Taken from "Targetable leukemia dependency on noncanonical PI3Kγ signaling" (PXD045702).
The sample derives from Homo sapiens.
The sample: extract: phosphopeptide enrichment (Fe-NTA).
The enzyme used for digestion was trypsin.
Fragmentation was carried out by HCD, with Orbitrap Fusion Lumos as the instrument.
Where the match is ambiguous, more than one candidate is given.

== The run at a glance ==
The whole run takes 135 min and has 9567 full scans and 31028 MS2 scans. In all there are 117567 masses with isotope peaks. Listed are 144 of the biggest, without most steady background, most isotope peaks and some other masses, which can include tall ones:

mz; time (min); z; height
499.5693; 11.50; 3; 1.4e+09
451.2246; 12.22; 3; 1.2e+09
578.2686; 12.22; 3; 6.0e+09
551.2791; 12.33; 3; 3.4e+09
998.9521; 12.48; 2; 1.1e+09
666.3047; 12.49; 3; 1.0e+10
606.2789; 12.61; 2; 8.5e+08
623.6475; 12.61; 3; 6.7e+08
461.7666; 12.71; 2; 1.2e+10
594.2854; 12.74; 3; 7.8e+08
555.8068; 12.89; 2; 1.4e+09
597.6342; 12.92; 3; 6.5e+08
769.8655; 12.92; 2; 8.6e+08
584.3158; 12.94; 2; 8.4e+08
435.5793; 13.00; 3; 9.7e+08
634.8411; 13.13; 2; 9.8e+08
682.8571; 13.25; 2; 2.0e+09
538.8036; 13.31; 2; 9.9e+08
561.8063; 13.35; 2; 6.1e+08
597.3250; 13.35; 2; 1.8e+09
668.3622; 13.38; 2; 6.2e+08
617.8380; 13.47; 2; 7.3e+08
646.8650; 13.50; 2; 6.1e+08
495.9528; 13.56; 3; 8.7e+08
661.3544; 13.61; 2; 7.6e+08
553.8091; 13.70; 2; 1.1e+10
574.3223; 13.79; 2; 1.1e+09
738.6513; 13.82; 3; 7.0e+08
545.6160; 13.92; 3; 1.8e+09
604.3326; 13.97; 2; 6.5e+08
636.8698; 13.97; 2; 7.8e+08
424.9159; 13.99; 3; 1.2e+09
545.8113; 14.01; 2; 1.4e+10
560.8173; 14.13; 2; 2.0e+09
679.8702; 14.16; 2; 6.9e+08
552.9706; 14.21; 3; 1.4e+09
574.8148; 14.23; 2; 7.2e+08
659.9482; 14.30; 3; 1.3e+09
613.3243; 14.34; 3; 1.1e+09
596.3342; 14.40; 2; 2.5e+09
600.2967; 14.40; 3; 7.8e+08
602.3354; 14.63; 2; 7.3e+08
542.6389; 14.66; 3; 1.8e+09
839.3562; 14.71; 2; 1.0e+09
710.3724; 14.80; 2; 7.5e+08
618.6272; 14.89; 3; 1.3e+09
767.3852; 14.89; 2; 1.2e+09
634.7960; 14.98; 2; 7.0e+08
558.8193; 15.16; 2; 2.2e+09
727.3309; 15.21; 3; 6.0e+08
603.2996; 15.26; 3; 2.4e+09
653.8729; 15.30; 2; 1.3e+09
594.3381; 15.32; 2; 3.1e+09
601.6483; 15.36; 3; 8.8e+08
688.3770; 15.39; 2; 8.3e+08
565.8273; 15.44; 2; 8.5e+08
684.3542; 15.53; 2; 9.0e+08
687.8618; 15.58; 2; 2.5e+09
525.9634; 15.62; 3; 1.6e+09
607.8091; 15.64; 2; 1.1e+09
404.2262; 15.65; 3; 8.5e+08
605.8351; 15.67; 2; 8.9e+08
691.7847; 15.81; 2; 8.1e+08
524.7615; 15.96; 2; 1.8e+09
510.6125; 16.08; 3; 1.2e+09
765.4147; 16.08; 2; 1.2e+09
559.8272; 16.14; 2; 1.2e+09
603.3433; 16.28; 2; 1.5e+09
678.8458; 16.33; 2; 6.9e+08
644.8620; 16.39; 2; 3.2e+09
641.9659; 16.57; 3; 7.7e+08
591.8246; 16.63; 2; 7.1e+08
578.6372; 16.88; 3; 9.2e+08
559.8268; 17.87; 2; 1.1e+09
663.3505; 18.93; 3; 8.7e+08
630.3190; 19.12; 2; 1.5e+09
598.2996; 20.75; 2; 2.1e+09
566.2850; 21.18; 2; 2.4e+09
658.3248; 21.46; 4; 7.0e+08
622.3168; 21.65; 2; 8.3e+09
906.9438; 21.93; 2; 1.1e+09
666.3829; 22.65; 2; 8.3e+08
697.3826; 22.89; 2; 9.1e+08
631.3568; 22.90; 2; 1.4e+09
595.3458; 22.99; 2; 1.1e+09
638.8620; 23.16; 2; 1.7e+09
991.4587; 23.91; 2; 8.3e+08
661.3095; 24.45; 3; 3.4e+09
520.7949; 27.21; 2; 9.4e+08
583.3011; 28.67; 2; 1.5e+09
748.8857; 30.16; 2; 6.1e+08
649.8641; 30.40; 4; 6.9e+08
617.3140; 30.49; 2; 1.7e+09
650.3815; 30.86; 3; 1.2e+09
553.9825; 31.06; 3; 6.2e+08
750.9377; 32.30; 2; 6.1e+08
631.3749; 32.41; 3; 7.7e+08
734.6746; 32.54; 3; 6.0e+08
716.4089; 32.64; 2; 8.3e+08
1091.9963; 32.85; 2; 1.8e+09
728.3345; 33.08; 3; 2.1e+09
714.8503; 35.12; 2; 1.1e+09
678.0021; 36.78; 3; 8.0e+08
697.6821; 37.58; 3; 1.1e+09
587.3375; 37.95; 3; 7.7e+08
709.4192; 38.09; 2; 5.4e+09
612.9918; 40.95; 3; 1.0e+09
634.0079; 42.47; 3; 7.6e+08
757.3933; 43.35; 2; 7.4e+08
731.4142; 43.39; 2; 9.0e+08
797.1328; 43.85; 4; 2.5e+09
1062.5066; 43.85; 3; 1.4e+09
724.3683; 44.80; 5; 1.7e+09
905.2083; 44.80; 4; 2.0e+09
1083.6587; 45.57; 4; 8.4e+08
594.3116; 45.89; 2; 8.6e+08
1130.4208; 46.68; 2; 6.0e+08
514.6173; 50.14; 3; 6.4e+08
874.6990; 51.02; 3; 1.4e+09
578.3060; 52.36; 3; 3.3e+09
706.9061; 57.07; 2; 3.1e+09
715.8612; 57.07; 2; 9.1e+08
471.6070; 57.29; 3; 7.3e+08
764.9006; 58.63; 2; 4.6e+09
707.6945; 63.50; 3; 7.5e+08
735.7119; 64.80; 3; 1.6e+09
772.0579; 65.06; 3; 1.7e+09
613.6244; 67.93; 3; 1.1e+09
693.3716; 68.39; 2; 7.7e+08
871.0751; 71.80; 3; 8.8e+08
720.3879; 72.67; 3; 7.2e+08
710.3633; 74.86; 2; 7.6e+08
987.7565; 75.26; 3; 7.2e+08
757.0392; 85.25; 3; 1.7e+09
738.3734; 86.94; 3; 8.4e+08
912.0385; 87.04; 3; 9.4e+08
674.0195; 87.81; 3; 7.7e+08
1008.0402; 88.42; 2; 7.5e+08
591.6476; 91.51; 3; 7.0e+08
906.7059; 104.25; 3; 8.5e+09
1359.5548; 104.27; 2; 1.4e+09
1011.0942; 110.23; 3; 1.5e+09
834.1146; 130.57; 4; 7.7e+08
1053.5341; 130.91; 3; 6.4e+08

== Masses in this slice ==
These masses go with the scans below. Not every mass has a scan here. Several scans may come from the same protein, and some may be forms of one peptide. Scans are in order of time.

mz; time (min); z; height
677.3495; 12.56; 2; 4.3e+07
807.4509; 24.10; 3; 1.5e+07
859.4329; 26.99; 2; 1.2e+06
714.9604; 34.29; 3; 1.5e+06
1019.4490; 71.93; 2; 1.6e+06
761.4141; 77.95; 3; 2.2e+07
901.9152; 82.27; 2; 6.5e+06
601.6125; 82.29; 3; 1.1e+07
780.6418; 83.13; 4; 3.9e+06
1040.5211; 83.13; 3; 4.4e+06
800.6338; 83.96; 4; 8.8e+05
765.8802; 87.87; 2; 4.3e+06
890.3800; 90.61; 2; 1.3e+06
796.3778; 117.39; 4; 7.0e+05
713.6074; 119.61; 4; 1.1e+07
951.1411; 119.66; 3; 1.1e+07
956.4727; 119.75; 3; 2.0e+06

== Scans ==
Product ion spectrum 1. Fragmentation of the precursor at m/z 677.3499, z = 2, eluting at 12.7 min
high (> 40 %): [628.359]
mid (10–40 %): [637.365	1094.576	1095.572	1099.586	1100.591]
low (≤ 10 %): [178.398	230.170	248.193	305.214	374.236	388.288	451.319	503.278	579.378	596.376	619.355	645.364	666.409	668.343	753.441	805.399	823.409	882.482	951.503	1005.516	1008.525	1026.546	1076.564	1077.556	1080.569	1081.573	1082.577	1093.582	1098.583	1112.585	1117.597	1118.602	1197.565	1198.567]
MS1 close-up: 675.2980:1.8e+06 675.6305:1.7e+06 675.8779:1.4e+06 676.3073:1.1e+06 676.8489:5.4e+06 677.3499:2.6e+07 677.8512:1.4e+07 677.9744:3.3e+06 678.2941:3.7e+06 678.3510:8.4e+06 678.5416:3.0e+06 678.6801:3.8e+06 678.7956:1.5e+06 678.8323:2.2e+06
Putative IDs:
* (tmtpro)-S(ph)TDSGAK(tmtpro), 98%
Source protein: Zinc finger ZZ-type and EF-hand domain-containing protein 1 (ZZEF1, O43149)
Peak labels: 451.319 y1, 579.378 y3, 666.409 y4, 882.482 y6, 805.399 b6-H3PO4, 628.359 precursor-H3PO4^2, 668.343 precursor-H2O^2, 305.214 cleaved tag

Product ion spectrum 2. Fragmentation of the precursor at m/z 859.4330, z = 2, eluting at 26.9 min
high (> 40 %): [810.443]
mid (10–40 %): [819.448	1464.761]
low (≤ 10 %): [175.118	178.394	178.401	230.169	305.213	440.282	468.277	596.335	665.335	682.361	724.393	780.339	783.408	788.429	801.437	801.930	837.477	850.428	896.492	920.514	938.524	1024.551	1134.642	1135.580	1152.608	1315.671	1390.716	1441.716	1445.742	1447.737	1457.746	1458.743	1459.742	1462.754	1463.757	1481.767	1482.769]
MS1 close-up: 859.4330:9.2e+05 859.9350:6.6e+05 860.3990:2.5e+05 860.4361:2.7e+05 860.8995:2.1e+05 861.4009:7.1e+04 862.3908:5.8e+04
Putative IDs:
* (tmtpro)-YQQITPVNQS(ph)R, 99%
Source protein: Mitogen-activated protein kinase kinase kinase 20 (MAP3K20, Q9NYL2)
Peak labels: 175.118 y1, 780.339 y6, 468.277 b1, 596.335 b2, 724.393 b3, 837.477 b4, 938.524 b5, 1134.642 b7, 682.361 y6-H3PO4, 783.408 y7-H3PO4, 896.492 y8-H3PO4, 1024.551 y9-H3PO4, 1152.608 y10-H3PO4, 920.514 b5-H2O, 440.282 a1, 810.443 precursor-H3PO4^2, 850.428 precursor-H2O^2, 305.213 cleaved tag

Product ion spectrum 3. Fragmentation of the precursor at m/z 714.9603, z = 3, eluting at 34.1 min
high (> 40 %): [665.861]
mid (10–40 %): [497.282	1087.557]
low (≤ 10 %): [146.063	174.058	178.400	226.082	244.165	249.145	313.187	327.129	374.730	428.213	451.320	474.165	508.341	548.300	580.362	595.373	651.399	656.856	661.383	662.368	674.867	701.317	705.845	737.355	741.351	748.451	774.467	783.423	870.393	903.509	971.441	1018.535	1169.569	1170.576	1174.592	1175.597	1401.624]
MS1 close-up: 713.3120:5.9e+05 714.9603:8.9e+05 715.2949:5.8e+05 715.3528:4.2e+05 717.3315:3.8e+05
Putative IDs:
* (ac)-MENGAVYS(ph)PTTEEDPGPAR, 85%
Source protein: CKLF-like MARVEL transmembrane domain-containing protein 6 (CMTM6, Q9NX76)
Peak labels: 497.282 y5, 249.145 y5^2, 741.351 y7, 870.393 y8, 971.441 y9, 174.058 b1, 474.165 b4, 1401.624 y13-H3PO4, 701.317 y13-H3PO4^2, 146.063 a1

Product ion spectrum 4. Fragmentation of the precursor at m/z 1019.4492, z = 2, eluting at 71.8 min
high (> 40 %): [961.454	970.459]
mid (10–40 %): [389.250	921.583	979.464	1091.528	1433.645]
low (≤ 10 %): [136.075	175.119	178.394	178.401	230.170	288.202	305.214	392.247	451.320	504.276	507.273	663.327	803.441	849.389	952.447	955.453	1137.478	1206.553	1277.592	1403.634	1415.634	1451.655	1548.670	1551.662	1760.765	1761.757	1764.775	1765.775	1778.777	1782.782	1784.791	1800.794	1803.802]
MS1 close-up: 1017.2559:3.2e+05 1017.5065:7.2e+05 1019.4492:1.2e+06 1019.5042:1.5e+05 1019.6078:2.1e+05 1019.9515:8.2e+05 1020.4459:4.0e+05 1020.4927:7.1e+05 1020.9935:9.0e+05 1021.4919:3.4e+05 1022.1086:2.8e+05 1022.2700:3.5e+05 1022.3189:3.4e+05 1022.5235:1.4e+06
Putative IDs:
* (tmtpro)-SDSS(ph)ADC(cam)QWLDTLR, 70%
* (tmtpro)-SDS(ph)SADC(cam)QWLDTLR, 30%
Source protein: Mitogen-activated protein kinase kinase kinase 20 (MAP3K20, Q9NYL2)
Peak labels (top candidate): 175.119 y1, 288.202 y2, 389.250 y3, 504.276 y4, 803.441 y6, 1091.528 y8, 1206.553 y9, 1277.592 y10, 392.247 b1, 507.273 b2, 1433.645 y12-H3PO4, 1548.670 y13-H3PO4, 663.327 b4-H3PO4, 849.389 b6-H3PO4, 1137.478 b8-H3PO4, 1551.662 b11-H3PO4, 970.459 precursor-H3PO4^2, 305.214 cleaved tag

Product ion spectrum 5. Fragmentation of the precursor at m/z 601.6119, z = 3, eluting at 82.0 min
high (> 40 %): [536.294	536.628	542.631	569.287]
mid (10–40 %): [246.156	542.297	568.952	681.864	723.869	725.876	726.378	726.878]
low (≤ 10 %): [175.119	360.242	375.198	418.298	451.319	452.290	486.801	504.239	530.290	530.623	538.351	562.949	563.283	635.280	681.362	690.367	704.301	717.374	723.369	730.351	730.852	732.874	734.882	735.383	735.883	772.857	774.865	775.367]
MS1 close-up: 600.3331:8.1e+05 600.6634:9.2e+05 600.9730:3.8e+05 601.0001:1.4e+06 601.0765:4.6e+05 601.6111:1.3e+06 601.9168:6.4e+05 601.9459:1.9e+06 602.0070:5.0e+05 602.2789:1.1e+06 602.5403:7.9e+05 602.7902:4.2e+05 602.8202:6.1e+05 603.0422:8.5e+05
Putative IDs:
* (tmtpro)-LLS(ph)FRS(ph)MEEAR, 99%
Source protein: Zinc finger ZZ-type and EF-hand domain-containing protein 1 (ZZEF1, O43149)
Peak labels: 175.119 y1, 246.156 y2, 375.198 y3, 504.239 y4, 635.280 y5, 418.298 b1, 704.301 y6-H3PO4, 452.290 b5-H3PO4^2, 730.351 b9-H3PO4^2, 568.952 precursor-H3PO4^3, 730.852 b9-H3PO4^2+i

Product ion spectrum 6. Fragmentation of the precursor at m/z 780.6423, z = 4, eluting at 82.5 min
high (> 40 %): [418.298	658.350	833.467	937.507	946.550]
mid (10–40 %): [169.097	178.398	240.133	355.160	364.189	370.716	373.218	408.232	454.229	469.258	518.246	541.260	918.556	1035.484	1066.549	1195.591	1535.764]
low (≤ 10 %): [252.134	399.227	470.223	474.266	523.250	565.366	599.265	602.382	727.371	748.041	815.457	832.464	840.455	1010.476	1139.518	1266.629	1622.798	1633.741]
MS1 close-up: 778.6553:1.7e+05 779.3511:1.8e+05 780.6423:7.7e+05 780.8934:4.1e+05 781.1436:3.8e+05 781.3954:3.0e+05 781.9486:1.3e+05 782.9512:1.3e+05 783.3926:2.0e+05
Putative IDs:
* (tmtpro)-LPSSSGLPAADVSPATAEEPLS(ph)PSTPTR, 99%
Source protein: Zinc finger ZZ-type and EF-hand domain-containing protein 1 (ZZEF1, O43149)
Peak labels: 373.218 y3, 474.266 y4, 658.350 y6, 1035.484 y9, 518.246 y9^2, 1633.741 y15, 418.298 b1, 602.382 b3, 833.467 b6, 946.550 b7, 727.371 y7-H3PO4, 364.189 y7-H3PO4^2, 840.455 y8-H3PO4, 937.507 y9-H3PO4, 469.258 y9-H3PO4^2, 1066.549 y10-H3PO4, 1195.591 y11-H3PO4, 1266.629 y12-H3PO4, 1535.764 y15-H3PO4, 1622.798 y16-H3PO4, 815.457 b6-H2O, 918.556 a7, 169.097 int. PA, 240.133 int. PAA, 355.160 int. PAAD, 454.229 int. PAADV, 470.223 int. PATAE, 541.260 int. PAADVS, 599.265 int. PATAEE

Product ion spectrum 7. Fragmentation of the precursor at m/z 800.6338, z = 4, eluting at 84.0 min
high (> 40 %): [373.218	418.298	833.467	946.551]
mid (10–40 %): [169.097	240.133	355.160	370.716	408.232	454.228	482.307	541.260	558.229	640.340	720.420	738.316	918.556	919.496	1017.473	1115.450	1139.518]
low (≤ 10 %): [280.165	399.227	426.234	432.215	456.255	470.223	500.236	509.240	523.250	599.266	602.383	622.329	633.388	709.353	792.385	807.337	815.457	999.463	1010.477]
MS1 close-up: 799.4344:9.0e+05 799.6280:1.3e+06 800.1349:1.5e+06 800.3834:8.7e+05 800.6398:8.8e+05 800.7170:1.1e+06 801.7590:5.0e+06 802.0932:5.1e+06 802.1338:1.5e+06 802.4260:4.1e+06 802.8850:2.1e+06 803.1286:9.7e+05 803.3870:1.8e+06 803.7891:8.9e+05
Relative to scan 6, the neutral mass is about 79.97 Da heavier. Recurring here: scan 6's b1, b3, b6, b7 and y3. Moved by the same mass, divided by the ion's charge: scan 6's y6 to 738.316, y9 to 1115.450, y9^2 to 558.229.
Putative IDs:
* (tmtpro)-LPSSSGLPAADVSPATAEEPLS(ph)PST(ph)PTR, 85%
Source protein: Zinc finger ZZ-type and EF-hand domain-containing protein 1 (ZZEF1, O43149)
Peak labels: 373.218 y3, 738.316 y6, 1115.450 y9, 558.229 y9^2, 418.298 b1, 602.383 b3, 833.467 b6, 946.551 b7, 456.255 y4-H3PO4, 640.340 y6-H3PO4, 807.337 y7-H3PO4, 1017.473 y9-H3PO4, 509.240 y9-H3PO4^2, 815.457 b6-H2O, 918.556 a7, 169.097 int. PA, 240.133 int. PAA, 355.160 int. PAAD, 454.228 int. PAADV, 470.223 int. PATAE, 541.260 int. PAADVS, 599.266 int. PATAEE

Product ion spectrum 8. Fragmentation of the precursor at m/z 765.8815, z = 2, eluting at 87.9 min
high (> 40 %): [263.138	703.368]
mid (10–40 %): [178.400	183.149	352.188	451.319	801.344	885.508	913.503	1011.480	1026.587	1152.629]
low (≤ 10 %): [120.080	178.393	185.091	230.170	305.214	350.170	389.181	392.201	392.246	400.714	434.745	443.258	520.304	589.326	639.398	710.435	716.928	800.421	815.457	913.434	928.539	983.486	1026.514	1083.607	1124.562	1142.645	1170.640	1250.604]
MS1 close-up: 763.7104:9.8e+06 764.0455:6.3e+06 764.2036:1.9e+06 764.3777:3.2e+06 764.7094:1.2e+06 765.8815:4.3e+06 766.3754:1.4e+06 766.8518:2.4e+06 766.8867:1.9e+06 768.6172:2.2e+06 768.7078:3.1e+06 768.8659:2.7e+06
Putative IDs:
* (tmtpro)-SQS(ph)NPILGSPF, 99%
Source protein: Mitogen-activated protein kinase kinase kinase 20 (MAP3K20, Q9NYL2)
Peak labels: 263.138 y2, 350.170 y3, 392.246 b1, 520.304 b2, 801.344 b4, 1011.480 b6, 1124.562 b7, 389.181 y4-H2O, 589.326 b3-H3PO4, 703.368 b4-H3PO4, 800.421 b5-H3PO4, 913.503 b6-H3PO4, 1026.587 b7-H3PO4, 1083.607 b8-H3PO4, 1170.640 b9-H3PO4, 1250.604 b9-H2O, 983.486 a6, 185.091 int. SP, 120.080 immonium F, 305.214 cleaved tag

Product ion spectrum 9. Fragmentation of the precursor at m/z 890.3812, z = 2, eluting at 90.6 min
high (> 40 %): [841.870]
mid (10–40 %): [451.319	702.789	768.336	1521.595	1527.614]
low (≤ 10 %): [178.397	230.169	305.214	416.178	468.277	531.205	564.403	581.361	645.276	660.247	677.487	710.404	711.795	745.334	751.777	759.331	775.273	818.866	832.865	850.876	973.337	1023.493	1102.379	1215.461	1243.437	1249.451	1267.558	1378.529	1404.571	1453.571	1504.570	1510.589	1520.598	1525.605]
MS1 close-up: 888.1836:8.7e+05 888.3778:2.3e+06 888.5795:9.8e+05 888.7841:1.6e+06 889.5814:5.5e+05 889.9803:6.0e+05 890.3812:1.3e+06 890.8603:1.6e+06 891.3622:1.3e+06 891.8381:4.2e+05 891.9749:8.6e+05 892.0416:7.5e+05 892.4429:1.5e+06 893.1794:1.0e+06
Putative IDs: none found

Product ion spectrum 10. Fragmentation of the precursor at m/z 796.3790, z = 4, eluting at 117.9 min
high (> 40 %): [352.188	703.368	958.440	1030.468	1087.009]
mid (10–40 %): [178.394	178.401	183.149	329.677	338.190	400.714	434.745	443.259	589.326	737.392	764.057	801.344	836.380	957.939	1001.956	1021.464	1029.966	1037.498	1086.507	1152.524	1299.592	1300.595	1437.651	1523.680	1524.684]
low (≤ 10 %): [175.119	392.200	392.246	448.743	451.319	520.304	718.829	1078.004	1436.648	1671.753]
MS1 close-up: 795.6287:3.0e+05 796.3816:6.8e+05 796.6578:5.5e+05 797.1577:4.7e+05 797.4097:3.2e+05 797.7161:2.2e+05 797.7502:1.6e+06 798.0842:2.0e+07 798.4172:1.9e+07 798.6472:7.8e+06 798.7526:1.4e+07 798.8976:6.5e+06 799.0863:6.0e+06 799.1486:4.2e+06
Against scan 8, this peptide measures about 1651.74 Da heavier. Recurring here: scan 8's b1, b2 and b4.
Putative IDs:
* (tmtpro)-SQS(ph)NPILGSPFFSHFDGQDSYAAAVR, 99%
Source protein: Mitogen-activated protein kinase kinase kinase 20 (MAP3K20, Q9NYL2)
Peak labels: 175.119 y1, 737.392 y7, 1037.498 y10, 1152.524 y11, 1299.592 y12, 1436.648 y13, 718.829 y13^2, 1523.680 y14, 957.939 y17^2, 1029.966 y19^2, 1086.507 y20^2, 392.246 b1, 520.304 b2, 801.344 b4, 1078.004 y20-NH3^2, 589.326 b3-H3PO4, 703.368 b4-H3PO4, 1300.595 y12+i, 1437.651 y13+i, 1524.684 y14+i

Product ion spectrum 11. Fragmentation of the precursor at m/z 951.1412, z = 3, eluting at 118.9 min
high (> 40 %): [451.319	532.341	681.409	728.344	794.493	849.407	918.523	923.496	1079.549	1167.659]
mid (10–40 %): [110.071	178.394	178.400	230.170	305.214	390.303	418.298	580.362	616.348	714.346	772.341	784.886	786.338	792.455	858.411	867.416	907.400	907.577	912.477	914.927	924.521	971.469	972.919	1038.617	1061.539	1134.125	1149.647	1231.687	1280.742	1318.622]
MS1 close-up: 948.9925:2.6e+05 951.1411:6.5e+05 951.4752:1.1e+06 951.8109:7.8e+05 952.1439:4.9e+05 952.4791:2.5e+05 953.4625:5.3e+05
Putative IDs:
* (tmtpro)-INPYMSS(ph)PC(cam)HIEMILTEK(tmtpro), 85%
* (tmtpro)-INPYMS(ph)SPC(cam)HIEMILTEK(tmtpro), 15%
Source protein: Large ribosomal subunit protein uL22 (RPL17, P18621)
Peak labels (top candidate): 451.319 y1, 580.362 y2, 681.409 y3, 794.493 y4, 907.577 y5, 1038.617 y6, 1167.659 y7, 1280.742 y8, 418.298 b1, 532.341 b2, 792.455 b4, 923.496 b5, 786.338 b10^2, 907.400 b12^2, 972.919 b13^2, 1149.647 y7-H2O, 1079.549 b7-H3PO4, 858.411 b12-H3PO4^2, 390.303 a1, 110.071 immonium H, 305.214 cleaved tag

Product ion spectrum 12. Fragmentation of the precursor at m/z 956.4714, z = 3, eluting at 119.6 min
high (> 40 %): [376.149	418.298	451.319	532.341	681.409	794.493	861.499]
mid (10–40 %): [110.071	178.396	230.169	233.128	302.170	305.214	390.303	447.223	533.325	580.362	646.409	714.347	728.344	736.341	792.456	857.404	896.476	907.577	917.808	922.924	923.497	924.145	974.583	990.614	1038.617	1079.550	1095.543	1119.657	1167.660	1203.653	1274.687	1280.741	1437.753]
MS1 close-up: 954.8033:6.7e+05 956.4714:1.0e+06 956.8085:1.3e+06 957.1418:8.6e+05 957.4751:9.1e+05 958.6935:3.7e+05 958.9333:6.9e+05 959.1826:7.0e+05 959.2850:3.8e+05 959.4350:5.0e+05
Putative IDs:
* (tmtpro)-INPYM(ox)SS(ph)PC(cam)HIEMILTEK(tmtpro), 50%
* (tmtpro)-INPYM(ox)S(ph)SPC(cam)HIEMILTEK(tmtpro), 45%
Source protein: Large ribosomal subunit protein uL22 (RPL17, P18621)
Peak labels (top candidate): 451.319 y1, 580.362 y2, 681.409 y3, 794.493 y4, 907.577 y5, 1038.617 y6, 1167.660 y7, 1280.741 y8, 418.298 b1, 532.341 b2, 792.456 b4, 1095.543 b7-H3PO4, 390.303 a1, 110.071 immonium H, 305.214 cleaved tag

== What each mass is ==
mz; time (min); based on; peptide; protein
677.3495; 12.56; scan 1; (tmtpro)-S(ph)TDSGAK(tmtpro); ZZEF1
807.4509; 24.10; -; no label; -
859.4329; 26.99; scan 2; (tmtpro)-YQQITPVNQS(ph)R; MAP3K20
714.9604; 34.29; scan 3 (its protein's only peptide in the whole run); (ac)-MENGAVYS(ph)PTTEEDPGPAR; CMTM6 (rests on one peptide)
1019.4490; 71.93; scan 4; (tmtpro)-SDSS(ph)ADC(cam)QWLDTLR (site uncertain); MAP3K20
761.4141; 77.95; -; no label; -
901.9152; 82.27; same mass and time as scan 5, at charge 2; (tmtpro)-LLS(ph)FRS(ph)MEEAR; ZZEF1
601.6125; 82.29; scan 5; (tmtpro)-LLS(ph)FRS(ph)MEEAR; ZZEF1
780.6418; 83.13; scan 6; (tmtpro)-LPSSSGLPAADVSPATAEEPLS(ph)PSTPTR; ZZEF1
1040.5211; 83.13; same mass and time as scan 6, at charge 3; (tmtpro)-LPSSSGLPAADVSPATAEEPLS(ph)PSTPTR; ZZEF1
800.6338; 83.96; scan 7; (tmtpro)-LPSSSGLPAADVSPATAEEPLS(ph)PST(ph)PTR; ZZEF1
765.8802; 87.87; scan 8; (tmtpro)-SQS(ph)NPILGSPF; MAP3K20
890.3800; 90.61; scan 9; no label; -
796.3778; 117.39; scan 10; (tmtpro)-SQS(ph)NPILGSPFFSHFDGQDSYAAAVR; MAP3K20
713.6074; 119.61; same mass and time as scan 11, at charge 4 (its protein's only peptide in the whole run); (tmtpro)-INPYMSS(ph)PC(cam)HIEMILTEK(tmtpro) (site uncertain); RPL17 (rests on one peptide)
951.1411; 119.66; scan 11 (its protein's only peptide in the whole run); (tmtpro)-INPYMSS(ph)PC(cam)HIEMILTEK(tmtpro) (site uncertain); RPL17 (rests on one peptide)
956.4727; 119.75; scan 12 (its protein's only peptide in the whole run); (tmtpro)-INPYM(ox)SS(ph)PC(cam)HIEMILTEK(tmtpro) (site uncertain); RPL17 (rests on one peptide)

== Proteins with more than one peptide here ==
- Scans 1, 5, 6 and 7: 3 peptides of Zinc finger ZZ-type and EF-hand domain-containing protein 1 (ZZEF1, O43149). These scans cover residues 981-987, 1497-1524 and 1535-1545 of its 2961 residues.
- Scans 2, 4, 8 and 10: 4 peptides of Mitogen-activated protein kinase kinase kinase 20 (MAP3K20, Q9NYL2). These scans cover residues 565-578, 591-616 and 624-634 of its 800 residues.